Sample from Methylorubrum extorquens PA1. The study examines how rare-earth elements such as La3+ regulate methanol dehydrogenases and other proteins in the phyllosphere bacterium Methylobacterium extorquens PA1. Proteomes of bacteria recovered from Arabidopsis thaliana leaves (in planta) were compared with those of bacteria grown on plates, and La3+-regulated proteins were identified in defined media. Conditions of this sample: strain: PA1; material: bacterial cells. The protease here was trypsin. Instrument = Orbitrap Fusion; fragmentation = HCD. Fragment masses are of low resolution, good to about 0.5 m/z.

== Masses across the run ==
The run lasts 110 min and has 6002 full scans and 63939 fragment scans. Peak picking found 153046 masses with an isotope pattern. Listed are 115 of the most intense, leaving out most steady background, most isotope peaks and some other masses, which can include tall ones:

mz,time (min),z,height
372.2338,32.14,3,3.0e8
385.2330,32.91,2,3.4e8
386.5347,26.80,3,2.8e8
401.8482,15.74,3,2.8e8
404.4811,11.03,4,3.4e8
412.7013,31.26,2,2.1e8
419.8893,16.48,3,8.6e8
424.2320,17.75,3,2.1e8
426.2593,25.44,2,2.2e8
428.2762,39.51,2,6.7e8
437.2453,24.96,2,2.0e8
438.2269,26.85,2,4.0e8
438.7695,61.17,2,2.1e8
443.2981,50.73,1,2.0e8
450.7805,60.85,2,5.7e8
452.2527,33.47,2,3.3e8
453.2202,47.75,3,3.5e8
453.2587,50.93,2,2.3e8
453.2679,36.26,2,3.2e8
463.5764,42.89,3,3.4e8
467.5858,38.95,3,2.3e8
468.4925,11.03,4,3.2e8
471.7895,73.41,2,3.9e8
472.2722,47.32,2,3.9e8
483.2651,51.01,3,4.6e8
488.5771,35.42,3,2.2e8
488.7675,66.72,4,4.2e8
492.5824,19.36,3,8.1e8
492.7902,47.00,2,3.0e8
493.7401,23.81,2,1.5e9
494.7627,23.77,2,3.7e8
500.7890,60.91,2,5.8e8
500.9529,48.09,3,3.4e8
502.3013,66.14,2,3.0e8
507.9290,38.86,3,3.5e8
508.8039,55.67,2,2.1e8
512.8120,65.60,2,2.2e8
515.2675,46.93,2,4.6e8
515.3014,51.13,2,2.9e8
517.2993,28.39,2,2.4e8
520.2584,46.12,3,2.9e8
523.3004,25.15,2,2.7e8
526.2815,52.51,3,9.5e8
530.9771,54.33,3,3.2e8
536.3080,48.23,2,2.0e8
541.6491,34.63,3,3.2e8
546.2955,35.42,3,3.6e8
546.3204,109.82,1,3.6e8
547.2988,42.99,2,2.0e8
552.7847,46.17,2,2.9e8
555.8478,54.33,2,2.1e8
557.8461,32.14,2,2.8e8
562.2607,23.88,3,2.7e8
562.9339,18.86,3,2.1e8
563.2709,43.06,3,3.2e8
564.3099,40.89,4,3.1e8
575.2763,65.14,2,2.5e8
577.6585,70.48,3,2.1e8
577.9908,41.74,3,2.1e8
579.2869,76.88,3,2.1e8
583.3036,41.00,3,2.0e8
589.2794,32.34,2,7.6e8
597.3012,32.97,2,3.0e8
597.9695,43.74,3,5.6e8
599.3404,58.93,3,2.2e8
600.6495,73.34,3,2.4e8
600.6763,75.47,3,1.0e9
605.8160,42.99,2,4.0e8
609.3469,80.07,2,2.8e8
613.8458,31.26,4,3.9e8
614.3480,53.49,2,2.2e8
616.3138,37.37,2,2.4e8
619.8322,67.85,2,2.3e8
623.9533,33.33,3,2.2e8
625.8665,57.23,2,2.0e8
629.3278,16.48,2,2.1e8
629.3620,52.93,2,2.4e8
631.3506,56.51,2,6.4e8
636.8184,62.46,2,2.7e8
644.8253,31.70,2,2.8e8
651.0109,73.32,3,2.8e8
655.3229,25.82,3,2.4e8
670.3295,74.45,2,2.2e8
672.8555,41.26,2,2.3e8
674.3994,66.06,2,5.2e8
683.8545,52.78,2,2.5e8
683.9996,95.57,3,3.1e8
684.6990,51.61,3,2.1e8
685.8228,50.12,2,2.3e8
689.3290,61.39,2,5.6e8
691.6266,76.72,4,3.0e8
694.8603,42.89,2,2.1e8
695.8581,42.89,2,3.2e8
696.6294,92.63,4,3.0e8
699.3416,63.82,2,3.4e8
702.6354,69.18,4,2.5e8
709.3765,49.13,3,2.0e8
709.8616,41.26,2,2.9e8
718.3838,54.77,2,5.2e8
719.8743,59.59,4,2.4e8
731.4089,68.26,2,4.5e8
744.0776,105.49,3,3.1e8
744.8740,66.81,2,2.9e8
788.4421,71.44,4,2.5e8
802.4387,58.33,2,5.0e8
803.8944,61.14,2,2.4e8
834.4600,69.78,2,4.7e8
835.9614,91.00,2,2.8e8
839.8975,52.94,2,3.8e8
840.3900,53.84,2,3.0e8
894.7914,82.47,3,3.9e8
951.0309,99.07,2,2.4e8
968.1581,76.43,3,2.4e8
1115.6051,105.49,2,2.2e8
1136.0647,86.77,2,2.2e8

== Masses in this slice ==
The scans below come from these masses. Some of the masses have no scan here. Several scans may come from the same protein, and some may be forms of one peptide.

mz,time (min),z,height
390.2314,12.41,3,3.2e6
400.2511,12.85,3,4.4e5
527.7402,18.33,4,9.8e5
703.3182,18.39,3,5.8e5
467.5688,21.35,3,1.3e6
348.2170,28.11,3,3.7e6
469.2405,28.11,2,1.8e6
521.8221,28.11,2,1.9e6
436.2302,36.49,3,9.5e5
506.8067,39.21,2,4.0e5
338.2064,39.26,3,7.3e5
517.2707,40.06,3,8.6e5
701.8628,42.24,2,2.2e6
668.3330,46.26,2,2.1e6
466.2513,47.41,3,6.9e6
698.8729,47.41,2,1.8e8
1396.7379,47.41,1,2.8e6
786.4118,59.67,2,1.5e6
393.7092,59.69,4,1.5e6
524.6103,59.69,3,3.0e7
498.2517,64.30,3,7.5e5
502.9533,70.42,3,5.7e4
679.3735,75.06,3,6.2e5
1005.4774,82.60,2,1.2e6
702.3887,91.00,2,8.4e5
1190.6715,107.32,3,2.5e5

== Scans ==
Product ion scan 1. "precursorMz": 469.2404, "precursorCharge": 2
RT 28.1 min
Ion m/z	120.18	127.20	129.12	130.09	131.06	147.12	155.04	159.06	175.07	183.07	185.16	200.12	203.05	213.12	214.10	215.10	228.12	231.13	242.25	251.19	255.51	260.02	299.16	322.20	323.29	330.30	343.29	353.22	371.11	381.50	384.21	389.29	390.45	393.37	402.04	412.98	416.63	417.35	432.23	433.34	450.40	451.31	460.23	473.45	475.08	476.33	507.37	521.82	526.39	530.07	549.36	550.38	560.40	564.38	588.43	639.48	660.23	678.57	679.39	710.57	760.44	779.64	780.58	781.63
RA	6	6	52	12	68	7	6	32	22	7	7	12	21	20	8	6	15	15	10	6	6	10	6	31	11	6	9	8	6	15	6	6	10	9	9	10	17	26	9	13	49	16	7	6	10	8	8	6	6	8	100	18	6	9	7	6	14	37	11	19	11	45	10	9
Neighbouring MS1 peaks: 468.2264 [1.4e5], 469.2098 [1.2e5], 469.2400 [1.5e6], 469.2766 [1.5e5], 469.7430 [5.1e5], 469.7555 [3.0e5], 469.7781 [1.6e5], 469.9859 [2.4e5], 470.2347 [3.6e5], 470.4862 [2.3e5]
Fragment ions:
* 120.18 = Imm-F
* 131.06 = a2
* 159.06 = b2
* 175.07 = y1
* 242.25 = b3-H2O
* 260.02 = b3
* 322.20 = y2
* 371.11 = b4-H2O
* 389.29 = b4
* 390.45 = y6++
* 432.23 = y3-H2O
* 433.34 = y3-NH3
* 450.40 = y3
* 451.31 = y3 iso1
* 549.36 = y4
* 550.38 = y4 iso1
* 588.43 = a6
* 678.57 = y5
* 679.39 = y5 iso1
* 779.64 = y6
* 780.58 = y6 iso1
Proposed sequence: SATEVQFR
Chance of being right: 0.99

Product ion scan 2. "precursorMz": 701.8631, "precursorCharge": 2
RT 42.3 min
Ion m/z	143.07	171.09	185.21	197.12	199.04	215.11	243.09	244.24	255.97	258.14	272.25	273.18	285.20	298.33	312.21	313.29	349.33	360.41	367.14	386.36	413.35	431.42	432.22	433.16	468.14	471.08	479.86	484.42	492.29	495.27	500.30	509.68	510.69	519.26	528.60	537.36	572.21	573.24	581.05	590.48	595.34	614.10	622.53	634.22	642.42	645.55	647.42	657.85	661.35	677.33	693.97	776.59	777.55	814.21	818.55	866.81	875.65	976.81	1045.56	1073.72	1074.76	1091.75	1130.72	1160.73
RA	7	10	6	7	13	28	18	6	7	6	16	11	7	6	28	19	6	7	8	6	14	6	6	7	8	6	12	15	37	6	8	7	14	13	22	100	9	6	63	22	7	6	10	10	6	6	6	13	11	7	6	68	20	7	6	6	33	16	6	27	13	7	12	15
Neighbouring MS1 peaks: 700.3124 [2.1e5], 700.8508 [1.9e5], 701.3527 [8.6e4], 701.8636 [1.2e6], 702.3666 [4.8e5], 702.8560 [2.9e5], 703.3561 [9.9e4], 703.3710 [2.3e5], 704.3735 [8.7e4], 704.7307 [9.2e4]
Fragment ions:
* 215.11 = a2
* 243.09 = b2
* 312.21 = b3-H2O
* 432.22 = y4
* 500.30 = a5
* 519.26 = y5
* 528.60 = b5 or y11-H2O++
* 537.36 = y11++
* 581.05 = y12++
* 590.48 = y6
* 661.35 = y7
* 776.59 = y8
* 777.55 = y8 iso1
* 875.65 = y9
* 976.81 = y10
* 1073.72 = y11
* 1074.76 = y11 iso1
* 1160.73 = y12
Proposed sequence: EISPTVDAASGTVR
Chance of being right: 0.99

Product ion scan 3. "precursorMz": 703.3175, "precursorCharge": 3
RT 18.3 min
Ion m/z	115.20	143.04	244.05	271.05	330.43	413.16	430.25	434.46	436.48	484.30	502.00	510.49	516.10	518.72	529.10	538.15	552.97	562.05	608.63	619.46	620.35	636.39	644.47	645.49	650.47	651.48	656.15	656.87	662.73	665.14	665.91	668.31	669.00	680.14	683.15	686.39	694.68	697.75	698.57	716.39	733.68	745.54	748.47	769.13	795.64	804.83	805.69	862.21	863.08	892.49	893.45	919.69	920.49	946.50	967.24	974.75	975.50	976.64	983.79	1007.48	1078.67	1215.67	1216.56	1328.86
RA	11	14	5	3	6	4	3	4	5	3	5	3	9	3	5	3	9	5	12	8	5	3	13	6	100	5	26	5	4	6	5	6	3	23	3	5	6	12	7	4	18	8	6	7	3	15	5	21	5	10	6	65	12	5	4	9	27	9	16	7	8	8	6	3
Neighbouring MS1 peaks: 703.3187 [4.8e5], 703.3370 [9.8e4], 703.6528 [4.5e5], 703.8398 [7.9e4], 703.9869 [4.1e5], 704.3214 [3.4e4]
Fragment ions:
* 115.20 = a2
* 143.04 = b2
* 434.46 = y4
* 484.30 = b5-NH3
* 516.10 = b10++
* 608.63 = y12++
* 619.46 = y6
* 656.15 = y19+++ or y13-H2O++
* 665.14 = y13++
* 697.75 = precursor-H2O+++
* 733.68 = y14++
* 745.54 = b15++
* 748.47 = y7
* 769.13 = y15++
* 804.83 = y16++
* 862.21 = y17++
* 892.49 = y9
* 919.69 = y18++
* 974.75 = y19-H2O++
* 983.79 = y19++
* 1007.48 = y10
* 1078.67 = y11
* 1215.67 = y12
* 1328.86 = y13
Proposed sequence: AAQDDAAHLHADGSEGQTASR
Chance of being right: 0.99

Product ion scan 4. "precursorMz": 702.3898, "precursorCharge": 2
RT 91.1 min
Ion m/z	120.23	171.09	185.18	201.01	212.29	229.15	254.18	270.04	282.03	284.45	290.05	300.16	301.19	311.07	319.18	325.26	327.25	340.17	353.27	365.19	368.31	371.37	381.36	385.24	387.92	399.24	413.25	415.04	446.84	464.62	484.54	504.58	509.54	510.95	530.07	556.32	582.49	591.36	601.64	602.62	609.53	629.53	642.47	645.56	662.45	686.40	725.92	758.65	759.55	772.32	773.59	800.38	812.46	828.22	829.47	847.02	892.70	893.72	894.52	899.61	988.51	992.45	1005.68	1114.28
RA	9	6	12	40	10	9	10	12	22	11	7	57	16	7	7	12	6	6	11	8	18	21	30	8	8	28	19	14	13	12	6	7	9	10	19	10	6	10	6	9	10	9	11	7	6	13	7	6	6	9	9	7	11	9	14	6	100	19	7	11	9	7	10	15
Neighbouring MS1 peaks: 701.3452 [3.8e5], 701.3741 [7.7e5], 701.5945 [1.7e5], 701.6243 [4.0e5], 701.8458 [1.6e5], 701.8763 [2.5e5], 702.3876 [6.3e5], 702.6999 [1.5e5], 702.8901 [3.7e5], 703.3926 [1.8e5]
Fragment ions:
* 201.01 = b2
* 282.03 = b3-H2O
* 300.16 = b3
* 371.37 = a4
* 381.36 = b4-H2O
* 399.24 = b4
* 446.84 = y7++
* 591.36 = b6-H2O or y5-H2O
* 602.62 = y10++
* 609.53 = y5 or b6
* 892.70 = y7
* 893.72 = y7 iso1
* 988.51 = y8-NH3
* 1005.68 = y8
Proposed sequence: EAVVLPWSALYR
Chance of being right: 0.90

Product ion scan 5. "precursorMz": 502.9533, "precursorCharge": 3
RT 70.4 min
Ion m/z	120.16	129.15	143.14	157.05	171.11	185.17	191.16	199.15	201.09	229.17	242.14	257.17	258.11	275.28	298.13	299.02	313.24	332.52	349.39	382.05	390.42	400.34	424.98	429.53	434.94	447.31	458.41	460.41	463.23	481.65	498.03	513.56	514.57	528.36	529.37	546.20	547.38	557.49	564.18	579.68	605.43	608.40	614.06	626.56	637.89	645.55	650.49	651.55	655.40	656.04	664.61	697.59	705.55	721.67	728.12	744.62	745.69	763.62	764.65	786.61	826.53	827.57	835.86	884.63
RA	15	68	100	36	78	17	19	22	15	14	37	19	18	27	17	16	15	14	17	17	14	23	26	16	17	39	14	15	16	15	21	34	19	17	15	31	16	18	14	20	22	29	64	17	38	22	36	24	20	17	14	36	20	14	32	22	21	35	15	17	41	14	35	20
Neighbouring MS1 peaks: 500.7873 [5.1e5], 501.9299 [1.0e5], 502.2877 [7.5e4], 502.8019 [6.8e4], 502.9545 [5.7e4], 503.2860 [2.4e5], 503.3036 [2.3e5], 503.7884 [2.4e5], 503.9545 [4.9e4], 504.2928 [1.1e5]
Fragment ions:
* 120.16 = Imm-F
* 129.15 = a1 or y1-H2O
* 275.28 = y2
* 390.42 = y3
* 429.53 = y8++
* 447.31 = y4
* 481.65 = b9++
* 528.36 = y5-H2O
* 546.20 = y5
* 645.55 = y6
* 650.49 = b6
* 744.62 = y7
* 763.62 = b7
* 764.65 = b7 iso1
Proposed sequence: RFGFAALVVVGDQK
Chance of being right: 0.99

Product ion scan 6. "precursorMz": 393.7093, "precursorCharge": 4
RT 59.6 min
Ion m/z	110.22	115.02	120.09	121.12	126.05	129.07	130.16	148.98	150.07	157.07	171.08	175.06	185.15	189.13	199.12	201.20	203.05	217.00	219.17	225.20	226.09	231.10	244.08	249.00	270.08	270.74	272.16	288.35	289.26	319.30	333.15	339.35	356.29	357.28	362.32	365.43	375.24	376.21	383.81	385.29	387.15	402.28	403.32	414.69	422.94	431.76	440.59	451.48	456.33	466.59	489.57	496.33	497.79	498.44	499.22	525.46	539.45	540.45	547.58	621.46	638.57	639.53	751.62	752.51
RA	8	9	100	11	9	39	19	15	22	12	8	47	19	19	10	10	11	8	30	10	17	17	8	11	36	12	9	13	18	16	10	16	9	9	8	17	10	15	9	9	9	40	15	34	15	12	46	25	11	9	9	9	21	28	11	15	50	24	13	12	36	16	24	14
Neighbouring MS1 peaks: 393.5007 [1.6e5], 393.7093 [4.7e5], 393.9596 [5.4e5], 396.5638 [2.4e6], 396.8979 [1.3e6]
Fragment ions:
* 110.22 = Imm-H
* 120.09 = Imm-F
* 175.06 = y1 or a2
* 185.15 = b2-H2O
* 203.05 = b2
* 289.26 = y2
* 402.28 = y3
* 403.32 = y3 iso1
* 414.69 = y10+++
* 440.59 = y7++
* 539.45 = y4
* 547.58 = y9++
* 638.57 = y5
* 639.53 = y5 iso1
* 751.62 = y6
* 752.51 = y6 iso1
Proposed sequence: DSEFVDKLVHINR
Chance of being right: 0.99

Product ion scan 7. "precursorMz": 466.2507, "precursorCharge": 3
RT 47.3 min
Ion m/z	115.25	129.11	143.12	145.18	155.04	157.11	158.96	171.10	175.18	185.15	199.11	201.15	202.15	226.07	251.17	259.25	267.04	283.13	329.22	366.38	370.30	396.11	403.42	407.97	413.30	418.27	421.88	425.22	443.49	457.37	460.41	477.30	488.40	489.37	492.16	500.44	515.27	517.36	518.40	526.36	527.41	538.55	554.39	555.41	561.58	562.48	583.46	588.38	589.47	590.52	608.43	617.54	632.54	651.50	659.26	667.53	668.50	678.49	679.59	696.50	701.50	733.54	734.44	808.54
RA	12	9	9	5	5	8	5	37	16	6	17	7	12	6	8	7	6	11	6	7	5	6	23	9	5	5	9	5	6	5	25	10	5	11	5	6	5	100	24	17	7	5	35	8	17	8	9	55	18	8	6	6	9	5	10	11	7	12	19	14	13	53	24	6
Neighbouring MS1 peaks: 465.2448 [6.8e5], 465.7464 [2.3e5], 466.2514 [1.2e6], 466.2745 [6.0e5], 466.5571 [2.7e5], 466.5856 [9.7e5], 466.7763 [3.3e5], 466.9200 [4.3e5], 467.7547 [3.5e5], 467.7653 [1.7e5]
Fragment ions:
* 115.25 = a2
* 143.12 = b2
* 175.18 = y1
* 259.25 = y5++
* 403.42 = y3
* 407.97 = y8++
* 425.22 = b5
* 517.36 = y5
* 518.40 = y5 iso1
* 526.36 = b6
* 527.41 = b6 iso1
* 583.46 = b7
* 588.38 = y6
* 589.47 = y6 iso1
* 678.49 = b8-H2O
* 696.50 = b8
* 701.50 = y7
Proposed sequence: AAPQGTGIIAGGPMR
Chance of being right: 0.99

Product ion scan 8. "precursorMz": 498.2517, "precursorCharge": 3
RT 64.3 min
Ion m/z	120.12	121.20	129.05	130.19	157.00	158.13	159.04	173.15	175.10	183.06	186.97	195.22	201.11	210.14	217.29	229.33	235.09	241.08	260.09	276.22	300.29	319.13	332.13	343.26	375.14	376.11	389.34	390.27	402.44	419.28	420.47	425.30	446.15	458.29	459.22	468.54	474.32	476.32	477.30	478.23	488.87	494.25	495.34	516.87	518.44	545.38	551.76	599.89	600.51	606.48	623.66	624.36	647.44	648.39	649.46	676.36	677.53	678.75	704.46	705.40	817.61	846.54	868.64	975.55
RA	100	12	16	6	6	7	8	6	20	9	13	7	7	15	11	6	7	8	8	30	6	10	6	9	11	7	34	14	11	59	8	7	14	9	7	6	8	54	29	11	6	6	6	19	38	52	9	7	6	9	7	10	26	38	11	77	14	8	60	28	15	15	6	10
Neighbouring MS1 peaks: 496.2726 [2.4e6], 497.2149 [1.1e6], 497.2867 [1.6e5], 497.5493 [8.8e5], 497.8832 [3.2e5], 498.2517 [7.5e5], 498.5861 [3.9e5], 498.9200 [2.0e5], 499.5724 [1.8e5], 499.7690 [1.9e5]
Fragment ions:
* 120.12 = Imm-F
* 158.13 = y1-NH3
* 175.10 = y1
* 343.26 = b3
* 419.28 = y3
* 420.47 = y3 iso1
* 474.32 = b4
* 518.44 = y4
* 545.38 = b5
* 647.44 = y5
* 676.36 = b6
* 677.53 = b6 iso1
* 704.46 = y6
* 705.40 = y6 iso1
* 817.61 = y7
* 846.54 = b8
* 975.55 = b9
Proposed sequence: RGEMAMLGEVPFR
Chance of being right: 0.99

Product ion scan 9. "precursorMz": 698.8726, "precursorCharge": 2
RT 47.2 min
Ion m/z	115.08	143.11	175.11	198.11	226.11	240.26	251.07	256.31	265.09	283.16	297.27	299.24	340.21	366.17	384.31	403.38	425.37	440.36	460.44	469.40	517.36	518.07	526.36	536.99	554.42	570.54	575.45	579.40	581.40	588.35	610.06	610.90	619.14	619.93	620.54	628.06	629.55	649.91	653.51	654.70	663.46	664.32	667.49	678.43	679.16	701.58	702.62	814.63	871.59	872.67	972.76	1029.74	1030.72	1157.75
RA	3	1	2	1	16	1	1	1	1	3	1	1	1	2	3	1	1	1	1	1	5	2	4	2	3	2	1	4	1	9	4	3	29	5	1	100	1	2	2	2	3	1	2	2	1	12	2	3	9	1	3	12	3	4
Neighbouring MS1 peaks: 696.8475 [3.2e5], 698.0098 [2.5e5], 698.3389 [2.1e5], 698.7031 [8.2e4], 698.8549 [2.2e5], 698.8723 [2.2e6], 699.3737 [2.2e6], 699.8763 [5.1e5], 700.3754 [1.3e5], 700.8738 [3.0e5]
The same neutral mass as scan 7, at another charge and at about the same time. Shared peaks include that scan's b6, y3, y5, y6 and y7.
Fragment ions:
* 115.08 = a2
* 403.38 = y3
* 517.36 = y5
* 526.36 = b6
* 579.40 = y12++
* 588.35 = y6
* 619.14 = y13-H2O++
* 628.06 = y13++
* 663.46 = y14++
* 701.58 = y7
* 702.62 = y7 iso1
* 814.63 = y8
* 871.59 = y9
* 872.67 = y9 iso1
* 972.76 = y10
* 1029.74 = y11
* 1030.72 = y11 iso1
* 1157.75 = y12
Proposed sequence: AAPQGTGIIAGGPMR
Chance of being right: 0.99

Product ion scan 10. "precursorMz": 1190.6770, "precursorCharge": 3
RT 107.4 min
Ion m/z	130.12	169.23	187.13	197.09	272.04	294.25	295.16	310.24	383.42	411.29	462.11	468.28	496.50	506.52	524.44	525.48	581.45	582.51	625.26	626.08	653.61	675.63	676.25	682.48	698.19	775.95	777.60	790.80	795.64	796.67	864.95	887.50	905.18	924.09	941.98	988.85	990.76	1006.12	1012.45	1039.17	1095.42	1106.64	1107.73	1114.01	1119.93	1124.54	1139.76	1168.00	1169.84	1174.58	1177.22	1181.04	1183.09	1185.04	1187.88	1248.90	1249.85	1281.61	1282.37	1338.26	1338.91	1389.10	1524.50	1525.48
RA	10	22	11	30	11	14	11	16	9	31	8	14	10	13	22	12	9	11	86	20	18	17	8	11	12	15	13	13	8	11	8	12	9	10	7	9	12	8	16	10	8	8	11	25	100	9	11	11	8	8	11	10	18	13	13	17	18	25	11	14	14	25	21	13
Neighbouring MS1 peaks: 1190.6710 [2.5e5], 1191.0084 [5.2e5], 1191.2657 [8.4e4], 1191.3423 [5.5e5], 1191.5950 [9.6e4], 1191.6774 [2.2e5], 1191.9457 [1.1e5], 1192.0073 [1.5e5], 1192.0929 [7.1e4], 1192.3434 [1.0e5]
Fragment ions: nothing assigned
Proposed sequence: none found

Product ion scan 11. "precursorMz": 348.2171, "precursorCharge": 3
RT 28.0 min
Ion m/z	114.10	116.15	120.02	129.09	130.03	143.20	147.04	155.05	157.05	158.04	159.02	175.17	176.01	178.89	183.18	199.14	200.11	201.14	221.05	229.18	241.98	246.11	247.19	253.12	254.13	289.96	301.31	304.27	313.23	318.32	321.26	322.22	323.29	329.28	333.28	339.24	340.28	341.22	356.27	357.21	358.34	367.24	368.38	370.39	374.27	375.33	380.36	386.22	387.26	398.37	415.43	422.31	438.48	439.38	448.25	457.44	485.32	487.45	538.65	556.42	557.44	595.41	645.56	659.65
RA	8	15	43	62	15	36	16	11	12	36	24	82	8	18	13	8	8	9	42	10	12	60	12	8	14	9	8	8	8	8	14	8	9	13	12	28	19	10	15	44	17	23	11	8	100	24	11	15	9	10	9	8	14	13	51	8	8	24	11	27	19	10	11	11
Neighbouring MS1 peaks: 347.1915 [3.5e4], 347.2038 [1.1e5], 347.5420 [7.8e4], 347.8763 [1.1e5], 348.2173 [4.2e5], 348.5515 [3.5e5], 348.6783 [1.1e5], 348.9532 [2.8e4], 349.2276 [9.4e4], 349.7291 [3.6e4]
Fragment ions:
* 143.20 = a2
* 175.17 = y1
* 229.18 = y2-NH3
* 246.11 = y2
* 323.29 = y6++
* 356.27 = y3-H2O
* 357.21 = y3-NH3
* 370.39 = a4
* 374.27 = y3
* 375.33 = y3 iso1
* 380.36 = b4-H2O
* 398.37 = b4
* 485.32 = b5
* 487.45 = y4
* 556.42 = b6
Proposed sequence: GLKVSALQAR
Chance of being right: 0.98

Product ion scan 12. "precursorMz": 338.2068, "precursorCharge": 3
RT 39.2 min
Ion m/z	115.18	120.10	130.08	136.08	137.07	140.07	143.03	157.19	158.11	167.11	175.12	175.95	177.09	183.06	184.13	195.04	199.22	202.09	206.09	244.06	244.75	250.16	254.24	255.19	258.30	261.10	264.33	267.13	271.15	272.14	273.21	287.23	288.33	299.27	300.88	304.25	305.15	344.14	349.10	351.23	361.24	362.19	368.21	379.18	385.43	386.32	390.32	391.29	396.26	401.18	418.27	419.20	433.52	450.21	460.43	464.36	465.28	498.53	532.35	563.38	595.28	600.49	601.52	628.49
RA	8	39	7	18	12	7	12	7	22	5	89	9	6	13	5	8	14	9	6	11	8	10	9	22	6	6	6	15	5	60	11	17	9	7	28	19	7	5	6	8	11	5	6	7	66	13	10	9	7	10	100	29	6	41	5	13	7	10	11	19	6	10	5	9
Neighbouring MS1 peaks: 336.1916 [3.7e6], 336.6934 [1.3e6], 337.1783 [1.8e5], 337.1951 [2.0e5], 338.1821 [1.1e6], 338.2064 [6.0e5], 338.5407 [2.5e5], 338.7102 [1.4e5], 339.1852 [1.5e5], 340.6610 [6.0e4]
Fragment ions:
* 120.10 = Imm-F
* 157.19 = y1-H2O
* 158.11 = y1-NH3
* 175.12 = y1
* 254.24 = y2-H2O
* 255.19 = y2-NH3
* 258.30 = b4++
* 272.14 = y2
* 287.23 = b2-NH3
* 304.25 = b2
* 385.43 = y3
* 386.32 = y3 iso1
* 390.32 = a3
* 418.27 = b3
* 419.20 = b3 iso1
* 433.52 = y7++
* 628.49 = b5
Proposed sequence: FRNPILPR
Chance of being right: 0.99

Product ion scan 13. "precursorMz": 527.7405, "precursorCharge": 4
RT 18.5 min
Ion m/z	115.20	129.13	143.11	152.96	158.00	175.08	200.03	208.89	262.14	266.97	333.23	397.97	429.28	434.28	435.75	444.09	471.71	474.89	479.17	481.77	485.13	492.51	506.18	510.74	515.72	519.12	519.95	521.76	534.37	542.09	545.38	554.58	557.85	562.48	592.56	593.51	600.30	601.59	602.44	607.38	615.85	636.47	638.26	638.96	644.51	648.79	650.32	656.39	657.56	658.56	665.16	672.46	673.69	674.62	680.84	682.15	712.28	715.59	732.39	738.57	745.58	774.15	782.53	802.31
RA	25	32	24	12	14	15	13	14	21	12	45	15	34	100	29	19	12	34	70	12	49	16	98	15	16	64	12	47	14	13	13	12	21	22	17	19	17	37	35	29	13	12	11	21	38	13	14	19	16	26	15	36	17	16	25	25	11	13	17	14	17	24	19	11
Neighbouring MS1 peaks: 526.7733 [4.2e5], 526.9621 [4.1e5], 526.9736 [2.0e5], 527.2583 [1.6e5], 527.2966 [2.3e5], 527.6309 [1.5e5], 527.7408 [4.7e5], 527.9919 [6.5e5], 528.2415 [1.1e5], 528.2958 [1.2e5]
Same neutral mass as scan 3, in a different charge state and at about the same time. The peaks in common include scan 3's b2, b10++, b15++ and y4.
Fragment ions:
* 143.11 = b2
* 175.08 = y1
* 262.14 = y2
* 333.23 = y3
* 434.28 = y4
* 515.72 = b10++
* 680.84 = b14++
* 745.58 = b15++
* 774.15 = b16++
Proposed sequence: AAQDDAAHLHADGSEGQTASR
Chance of being right: 0.99

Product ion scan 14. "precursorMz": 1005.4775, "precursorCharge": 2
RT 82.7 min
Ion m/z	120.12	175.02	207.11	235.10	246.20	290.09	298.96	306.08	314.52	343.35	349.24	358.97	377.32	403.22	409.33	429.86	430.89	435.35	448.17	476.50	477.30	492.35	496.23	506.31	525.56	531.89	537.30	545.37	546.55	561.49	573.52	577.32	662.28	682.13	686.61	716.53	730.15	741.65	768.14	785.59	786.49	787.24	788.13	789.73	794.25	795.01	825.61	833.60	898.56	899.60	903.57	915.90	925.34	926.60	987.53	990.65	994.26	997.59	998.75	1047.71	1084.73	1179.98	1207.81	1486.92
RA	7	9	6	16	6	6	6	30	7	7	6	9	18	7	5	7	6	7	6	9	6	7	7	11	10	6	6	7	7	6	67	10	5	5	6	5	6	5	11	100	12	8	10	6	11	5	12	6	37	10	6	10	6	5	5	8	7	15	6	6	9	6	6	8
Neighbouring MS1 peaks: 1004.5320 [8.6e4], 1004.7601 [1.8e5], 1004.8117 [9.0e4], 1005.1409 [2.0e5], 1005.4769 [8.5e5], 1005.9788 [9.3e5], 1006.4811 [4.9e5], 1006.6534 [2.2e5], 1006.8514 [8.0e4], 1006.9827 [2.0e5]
Fragment ions:
* 120.12 = Imm-F
* 175.02 = y1
* 207.11 = a2
* 235.10 = b2
* 246.20 = y2
* 306.08 = b3
* 349.24 = a4
* 377.32 = b4
* 476.50 = y4
* 506.31 = b5-H2O
* 573.52 = y5
* 577.32 = b6-H2O
* 785.59 = y7
* 786.49 = y7 iso1
* 825.61 = b8
* 898.56 = y8
* 899.60 = y8 iso1
* 926.60 = b9
* 997.59 = y9
* 998.75 = y9 iso1
* 1084.73 = y10
* 1207.81 = b12-H2O
* 1486.92 = y14
Proposed sequence: SFAAFADDTSVIPDPTEAR
Chance of being right: 0.99

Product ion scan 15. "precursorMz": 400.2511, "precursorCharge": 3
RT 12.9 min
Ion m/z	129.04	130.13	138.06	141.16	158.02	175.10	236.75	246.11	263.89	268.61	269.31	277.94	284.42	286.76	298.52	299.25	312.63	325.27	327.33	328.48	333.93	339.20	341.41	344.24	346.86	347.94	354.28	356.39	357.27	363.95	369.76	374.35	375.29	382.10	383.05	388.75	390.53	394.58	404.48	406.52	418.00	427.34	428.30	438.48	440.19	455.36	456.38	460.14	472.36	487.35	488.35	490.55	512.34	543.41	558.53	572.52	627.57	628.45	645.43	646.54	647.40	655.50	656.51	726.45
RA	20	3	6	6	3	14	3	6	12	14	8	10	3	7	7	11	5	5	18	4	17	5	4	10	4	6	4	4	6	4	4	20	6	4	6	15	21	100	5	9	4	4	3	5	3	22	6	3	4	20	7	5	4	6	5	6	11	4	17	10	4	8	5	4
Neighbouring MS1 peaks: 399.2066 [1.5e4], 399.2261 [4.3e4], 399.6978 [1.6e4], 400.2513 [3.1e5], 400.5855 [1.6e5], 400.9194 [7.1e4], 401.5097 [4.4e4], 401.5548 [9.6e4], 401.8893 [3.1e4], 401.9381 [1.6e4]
Relative to scan 11, this peptide measures about 156.10 Da heavier. Recurring here: scan 11's y1, y2, y3 and y4.
Fragment ions:
* 175.10 = y1
* 246.11 = y2
* 277.94 = b5++
* 299.25 = a3
* 327.33 = b3
* 374.35 = y3
* 375.29 = y3 iso1
* 394.58 = precursor-H2O+++
* 455.36 = b4
* 456.38 = b4 iso1
* 487.35 = y4
* 488.35 = y4 iso1
* 645.43 = y6
Proposed sequence: RGLKVSALQAR
Chance of being right: 0.99

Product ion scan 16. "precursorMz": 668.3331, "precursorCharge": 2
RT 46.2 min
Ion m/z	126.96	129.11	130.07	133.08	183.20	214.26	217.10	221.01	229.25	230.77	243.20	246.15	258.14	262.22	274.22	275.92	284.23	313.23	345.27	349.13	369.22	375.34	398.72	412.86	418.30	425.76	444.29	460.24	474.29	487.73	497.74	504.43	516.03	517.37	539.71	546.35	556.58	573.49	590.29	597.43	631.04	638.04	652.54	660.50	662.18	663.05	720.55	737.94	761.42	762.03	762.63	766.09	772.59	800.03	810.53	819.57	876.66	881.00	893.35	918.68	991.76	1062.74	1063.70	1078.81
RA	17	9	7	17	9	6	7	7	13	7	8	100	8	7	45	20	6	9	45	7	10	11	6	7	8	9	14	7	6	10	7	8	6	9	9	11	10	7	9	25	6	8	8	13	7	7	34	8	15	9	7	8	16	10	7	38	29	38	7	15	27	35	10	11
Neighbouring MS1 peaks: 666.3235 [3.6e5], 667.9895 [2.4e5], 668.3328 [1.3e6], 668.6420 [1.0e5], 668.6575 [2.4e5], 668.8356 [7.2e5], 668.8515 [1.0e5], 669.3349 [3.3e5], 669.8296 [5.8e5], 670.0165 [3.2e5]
Fragment ions: nothing assigned
Proposed sequence: unassigned

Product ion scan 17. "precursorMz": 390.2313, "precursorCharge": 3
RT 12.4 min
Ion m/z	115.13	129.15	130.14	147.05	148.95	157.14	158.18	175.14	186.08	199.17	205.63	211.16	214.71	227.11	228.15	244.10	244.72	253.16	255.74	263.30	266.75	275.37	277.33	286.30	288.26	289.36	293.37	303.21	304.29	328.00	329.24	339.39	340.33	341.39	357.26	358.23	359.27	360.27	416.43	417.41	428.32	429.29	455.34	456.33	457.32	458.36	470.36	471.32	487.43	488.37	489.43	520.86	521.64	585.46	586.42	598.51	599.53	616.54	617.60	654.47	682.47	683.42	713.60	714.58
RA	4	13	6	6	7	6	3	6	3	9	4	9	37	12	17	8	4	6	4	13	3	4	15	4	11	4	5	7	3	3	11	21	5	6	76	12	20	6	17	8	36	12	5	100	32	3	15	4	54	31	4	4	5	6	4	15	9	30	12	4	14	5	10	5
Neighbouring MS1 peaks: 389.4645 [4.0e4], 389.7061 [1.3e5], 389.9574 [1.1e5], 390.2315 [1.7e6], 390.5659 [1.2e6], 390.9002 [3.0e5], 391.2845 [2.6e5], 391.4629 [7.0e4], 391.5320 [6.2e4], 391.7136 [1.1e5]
Fragment ions:
* 129.15 = y1-H2O
* 211.16 = b2-NH3
* 228.15 = b2
* 277.33 = b5++
* 286.30 = y2-NH3
* 329.24 = a3
* 357.26 = b3
* 358.23 = b3 iso1
* 416.43 = y3
* 428.32 = a4
* 456.33 = b4
* 457.32 = b4 iso1
* 470.36 = y4-NH3
* 487.43 = y4
* 598.51 = y5-H2O
* 616.54 = y5
* 617.60 = y5 iso1
* 682.47 = b6
* 683.42 = b6 iso1
* 713.60 = y6
* 714.58 = y6 iso1
Proposed sequence: AREVPEAIRK
Chance of being right: 0.99

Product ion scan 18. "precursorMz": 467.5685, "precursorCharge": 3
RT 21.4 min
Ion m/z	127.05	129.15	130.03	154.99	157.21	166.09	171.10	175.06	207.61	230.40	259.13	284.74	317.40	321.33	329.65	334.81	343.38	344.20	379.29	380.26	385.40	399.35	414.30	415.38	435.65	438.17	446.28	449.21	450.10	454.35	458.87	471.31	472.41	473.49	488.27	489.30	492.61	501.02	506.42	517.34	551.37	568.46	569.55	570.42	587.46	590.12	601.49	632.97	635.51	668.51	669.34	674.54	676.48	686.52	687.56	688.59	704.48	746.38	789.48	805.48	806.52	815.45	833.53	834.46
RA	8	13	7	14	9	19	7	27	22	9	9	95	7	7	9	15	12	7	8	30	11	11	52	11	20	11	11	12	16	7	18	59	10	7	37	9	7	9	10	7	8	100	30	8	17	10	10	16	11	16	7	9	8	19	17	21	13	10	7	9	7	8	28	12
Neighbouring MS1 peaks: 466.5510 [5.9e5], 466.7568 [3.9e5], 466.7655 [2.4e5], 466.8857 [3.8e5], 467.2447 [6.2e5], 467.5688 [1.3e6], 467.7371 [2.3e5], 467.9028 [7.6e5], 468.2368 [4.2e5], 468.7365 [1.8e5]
Fragment ions:
* 157.21 = y1-H2O
* 175.06 = y1
* 284.74 = y6++
* 317.40 = y3
* 343.38 = b3
* 414.30 = y4
* 415.38 = y4 iso1
* 454.35 = y5-NH3
* 471.31 = y5
* 472.41 = y5 iso1
* 488.27 = b4-H2O
* 489.30 = b4-H2O iso1
* 506.42 = b4
* 551.37 = y6-NH3
* 568.46 = y6
* 569.55 = y6 iso1
* 704.48 = b6
* 833.53 = b7
* 834.46 = b7 iso1
Proposed sequence: EGRYPTEPGPAAR
Chance of being right: 0.99

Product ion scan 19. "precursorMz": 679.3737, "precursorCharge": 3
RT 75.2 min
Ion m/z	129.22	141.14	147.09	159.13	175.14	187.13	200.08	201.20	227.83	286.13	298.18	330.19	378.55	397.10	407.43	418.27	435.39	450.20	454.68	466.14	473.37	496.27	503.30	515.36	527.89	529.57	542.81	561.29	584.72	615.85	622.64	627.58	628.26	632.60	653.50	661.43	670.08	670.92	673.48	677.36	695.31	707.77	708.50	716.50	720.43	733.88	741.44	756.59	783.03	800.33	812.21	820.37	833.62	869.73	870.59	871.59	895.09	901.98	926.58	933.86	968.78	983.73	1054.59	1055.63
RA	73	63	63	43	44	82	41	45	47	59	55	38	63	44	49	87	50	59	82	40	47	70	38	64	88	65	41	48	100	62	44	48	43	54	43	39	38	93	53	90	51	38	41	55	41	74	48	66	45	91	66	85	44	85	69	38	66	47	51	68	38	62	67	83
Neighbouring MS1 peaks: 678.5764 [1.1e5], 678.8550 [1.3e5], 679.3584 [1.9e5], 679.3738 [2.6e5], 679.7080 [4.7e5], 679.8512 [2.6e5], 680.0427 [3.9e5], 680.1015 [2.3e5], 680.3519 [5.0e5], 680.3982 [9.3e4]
Fragment ions: nothing assigned
Proposed sequence: unidentified

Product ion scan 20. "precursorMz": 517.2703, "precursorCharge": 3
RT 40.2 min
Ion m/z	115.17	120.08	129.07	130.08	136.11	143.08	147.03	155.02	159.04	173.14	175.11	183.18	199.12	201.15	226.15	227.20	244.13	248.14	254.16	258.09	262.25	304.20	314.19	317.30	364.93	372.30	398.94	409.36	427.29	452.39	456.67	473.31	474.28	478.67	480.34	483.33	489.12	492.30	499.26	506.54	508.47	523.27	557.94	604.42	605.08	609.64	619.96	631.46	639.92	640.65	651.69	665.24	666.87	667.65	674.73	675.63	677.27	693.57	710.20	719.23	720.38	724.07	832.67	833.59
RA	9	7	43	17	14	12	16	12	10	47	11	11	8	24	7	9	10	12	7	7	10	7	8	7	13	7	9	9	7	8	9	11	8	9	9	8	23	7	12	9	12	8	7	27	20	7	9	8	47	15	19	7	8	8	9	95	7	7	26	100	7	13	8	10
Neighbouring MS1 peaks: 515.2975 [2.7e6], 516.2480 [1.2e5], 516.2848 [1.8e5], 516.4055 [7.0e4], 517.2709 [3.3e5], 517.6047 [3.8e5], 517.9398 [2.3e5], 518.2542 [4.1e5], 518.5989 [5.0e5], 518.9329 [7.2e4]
Fragment ions:
* 120.08 = Imm-F
* 129.07 = y1-H2O
* 147.03 = y1
* 173.14 = a2
* 183.18 = b2-H2O
* 201.15 = b2
* 244.13 = a3 or y2-H2O
* 254.16 = b3-H2O
* 262.25 = y2 or y4++
* 409.36 = y3
* 523.27 = y4
* 604.42 = y10++
* 639.92 = y11++
* 675.63 = y12++
* 719.23 = y13++
Proposed sequence: LSAAANTLRENFDK
Chance of being right: 0.99

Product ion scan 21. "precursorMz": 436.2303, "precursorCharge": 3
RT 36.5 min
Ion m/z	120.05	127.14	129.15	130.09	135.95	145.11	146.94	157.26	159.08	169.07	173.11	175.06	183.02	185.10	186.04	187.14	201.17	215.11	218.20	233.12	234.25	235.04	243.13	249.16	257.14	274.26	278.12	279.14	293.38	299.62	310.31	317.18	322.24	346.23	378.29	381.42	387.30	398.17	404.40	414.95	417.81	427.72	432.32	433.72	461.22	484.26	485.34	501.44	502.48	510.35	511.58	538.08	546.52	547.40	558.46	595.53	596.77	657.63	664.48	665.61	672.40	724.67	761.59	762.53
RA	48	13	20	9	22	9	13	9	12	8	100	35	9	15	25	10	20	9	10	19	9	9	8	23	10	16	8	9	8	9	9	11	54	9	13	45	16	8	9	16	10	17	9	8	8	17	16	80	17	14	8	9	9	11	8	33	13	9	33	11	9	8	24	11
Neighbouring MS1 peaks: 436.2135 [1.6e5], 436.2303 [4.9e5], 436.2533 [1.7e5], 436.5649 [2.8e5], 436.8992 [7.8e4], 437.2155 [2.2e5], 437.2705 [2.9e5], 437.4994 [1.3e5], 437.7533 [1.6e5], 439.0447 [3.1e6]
Fragment ions:
* 173.11 = a2
* 175.06 = y1
* 201.17 = b2
* 274.26 = y2
* 322.24 = b7++
* 381.42 = y6++
* 387.30 = y3
* 432.32 = b5
* 501.44 = y4
* 502.48 = y4 iso1
* 664.48 = y5
* 665.61 = y5 iso1
* 761.59 = y6
* 762.53 = y6 iso1
Proposed sequence: SLGSSNPYNLVR
Chance of being right: 0.99

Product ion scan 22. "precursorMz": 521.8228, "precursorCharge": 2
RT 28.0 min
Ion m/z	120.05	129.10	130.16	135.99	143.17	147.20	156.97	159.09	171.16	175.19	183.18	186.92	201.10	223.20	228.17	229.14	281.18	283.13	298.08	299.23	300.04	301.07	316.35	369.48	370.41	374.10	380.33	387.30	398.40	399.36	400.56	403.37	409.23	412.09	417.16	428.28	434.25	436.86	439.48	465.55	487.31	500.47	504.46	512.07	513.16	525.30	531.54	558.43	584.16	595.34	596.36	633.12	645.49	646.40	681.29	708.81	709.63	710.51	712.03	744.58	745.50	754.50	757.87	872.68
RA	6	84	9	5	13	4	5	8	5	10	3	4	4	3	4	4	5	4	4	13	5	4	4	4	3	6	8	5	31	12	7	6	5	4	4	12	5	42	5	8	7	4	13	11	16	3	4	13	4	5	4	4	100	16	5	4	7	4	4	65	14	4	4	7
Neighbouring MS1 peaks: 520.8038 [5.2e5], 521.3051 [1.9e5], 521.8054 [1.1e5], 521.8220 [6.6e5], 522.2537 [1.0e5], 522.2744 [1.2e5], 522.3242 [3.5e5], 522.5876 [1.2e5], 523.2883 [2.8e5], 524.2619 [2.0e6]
Same neutral mass as scan 11, at another charge and at about the same time. Recurring here: that scan's b4, y1 and y4.
Fragment ions:
* 143.17 = a2
* 171.16 = b2
* 175.19 = y1
* 299.23 = b3
* 380.33 = b4-H2O
* 398.40 = b4
* 436.86 = y8++
* 487.31 = y4
* 513.16 = precursor-H2O++
* 558.43 = y5
* 645.49 = y6
* 646.40 = y6 iso1
* 744.58 = y7
* 745.50 = y7 iso1
* 872.68 = y8
Proposed sequence: GLKVSALQAR
Chance of being right: 0.99

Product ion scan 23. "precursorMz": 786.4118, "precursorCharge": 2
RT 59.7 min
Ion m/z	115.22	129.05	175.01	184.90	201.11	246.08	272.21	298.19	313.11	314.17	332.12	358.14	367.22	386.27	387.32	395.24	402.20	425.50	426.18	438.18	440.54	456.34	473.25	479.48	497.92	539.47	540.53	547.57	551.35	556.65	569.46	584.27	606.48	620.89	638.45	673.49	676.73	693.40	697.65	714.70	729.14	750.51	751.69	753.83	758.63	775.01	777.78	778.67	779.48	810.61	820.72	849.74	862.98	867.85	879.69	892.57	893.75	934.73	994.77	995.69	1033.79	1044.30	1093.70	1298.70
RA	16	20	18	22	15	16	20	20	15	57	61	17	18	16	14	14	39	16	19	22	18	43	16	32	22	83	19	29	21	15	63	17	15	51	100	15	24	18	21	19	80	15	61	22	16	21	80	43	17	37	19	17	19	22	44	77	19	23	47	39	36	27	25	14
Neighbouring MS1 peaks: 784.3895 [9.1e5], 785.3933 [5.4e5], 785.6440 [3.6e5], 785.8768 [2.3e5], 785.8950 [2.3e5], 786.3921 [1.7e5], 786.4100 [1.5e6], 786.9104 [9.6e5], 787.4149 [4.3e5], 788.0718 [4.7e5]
Same neutral mass as scan 6, in a different charge state and at about the same time. Shared peaks include that scan's y3, y4, y5, y6, y7++ and y9++.
Fragment ions:
* 272.21 = y2-NH3
* 314.17 = b3-H2O
* 332.12 = b3
* 402.20 = y3
* 440.54 = y7++
* 479.48 = b4
* 497.92 = y8++
* 539.47 = y4
* 540.53 = y4 iso1
* 547.57 = y9++
* 620.89 = y10++
* 638.45 = y5
* 693.40 = b6
* 729.14 = y12++
* 751.69 = y6
* 777.78 = precursor-H2O++
* 879.69 = y7
* 934.73 = b8
* 994.77 = y8
* 1033.79 = b9
* 1093.70 = y9
Proposed sequence: DSEFVDKLVHINR
Chance of being right: 0.99

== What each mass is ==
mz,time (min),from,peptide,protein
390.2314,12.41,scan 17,AREVPEAIRK,rpsE
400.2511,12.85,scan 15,RGLKVSALQAR,rpsE
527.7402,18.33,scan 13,AAQDDAAHLHADGSEGQTASR,"Amylo-alpha-1,6-glucosidase (A0A1S1PA09)"
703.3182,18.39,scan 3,AAQDDAAHLHADGSEGQTASR,"Amylo-alpha-1,6-glucosidase (A0A1S1PA09)"
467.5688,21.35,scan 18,EGRYPTEPGPAAR,DUF1499 domain-containing protein (A0A1S1PBY1)
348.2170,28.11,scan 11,GLKVSALQAR,rpsE
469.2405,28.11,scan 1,SATEVQFR,"Amylo-alpha-1,6-glucosidase (A0A1S1PA09)"
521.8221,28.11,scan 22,GLKVSALQAR,rpsE
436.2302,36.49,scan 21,SLGSSNPYNLVR,rpsE
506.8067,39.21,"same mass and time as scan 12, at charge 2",FRNPILPR,"Amylo-alpha-1,6-glucosidase (A0A1S1PA09)"
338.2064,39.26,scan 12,FRNPILPR,"Amylo-alpha-1,6-glucosidase (A0A1S1PA09)"
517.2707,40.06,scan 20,LSAAANTLRENFDK,"Amylo-alpha-1,6-glucosidase (A0A1S1PA09)"
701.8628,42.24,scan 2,EISPTVDAASGTVR,cliA
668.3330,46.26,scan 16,unassigned,-
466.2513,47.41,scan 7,AAPQGTGIIAGGPMR,rpsE
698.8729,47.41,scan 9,AAPQGTGIIAGGPMR,rpsE
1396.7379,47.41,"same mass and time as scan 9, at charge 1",AAPQGTGIIAGGPMR,rpsE
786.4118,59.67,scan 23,DSEFVDKLVHINR,rpsE
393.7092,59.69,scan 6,DSEFVDKLVHINR,rpsE
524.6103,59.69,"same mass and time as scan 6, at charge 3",DSEFVDKLVHINR,rpsE
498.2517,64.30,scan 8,RGEMAMLGEVPFR,"Amylo-alpha-1,6-glucosidase (A0A1S1PA09)"
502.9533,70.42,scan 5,RFGFAALVVVGDQK,rpsE
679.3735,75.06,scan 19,unassigned,-
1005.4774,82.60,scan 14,SFAAFADDTSVIPDPTEAR,Malto-oligosyltrehalose trehalohydrolase (A0A2N9AQW4)
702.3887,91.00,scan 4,EAVVLPWSALYR,cliA
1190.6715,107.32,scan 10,unassigned,-

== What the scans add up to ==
- Scans 1, 3, 8, 12, 13 and 20: 5 peptides of Amylo-alpha-1,6-glucosidase (BK022_09855, A0A1S1PA09, Methylorubrum extorquens). These scans cover residues 2-22, 195-202, 407-419, 540-553 and 726-733 of its 778 residues.
- Scans 2 and 4: 2 peptides of RND efflux transporter, MFP subunit (cliA, A0A2N9AKB4, Methylorubrum extorquens). These scans cover residues 256-269 and 297-308 of its 387 residues.
- Scans 5, 6, 7, 9, 11, 15, 17, 21, 22 and 23: 7 peptides of Small ribosomal subunit protein uS5 (rpsE, A9W4S3, Methylorubrum extorquens). These scans cover residues 17-29, 39-52, 62-71, 108-122, 137-148 and 167-177 of its 192 residues.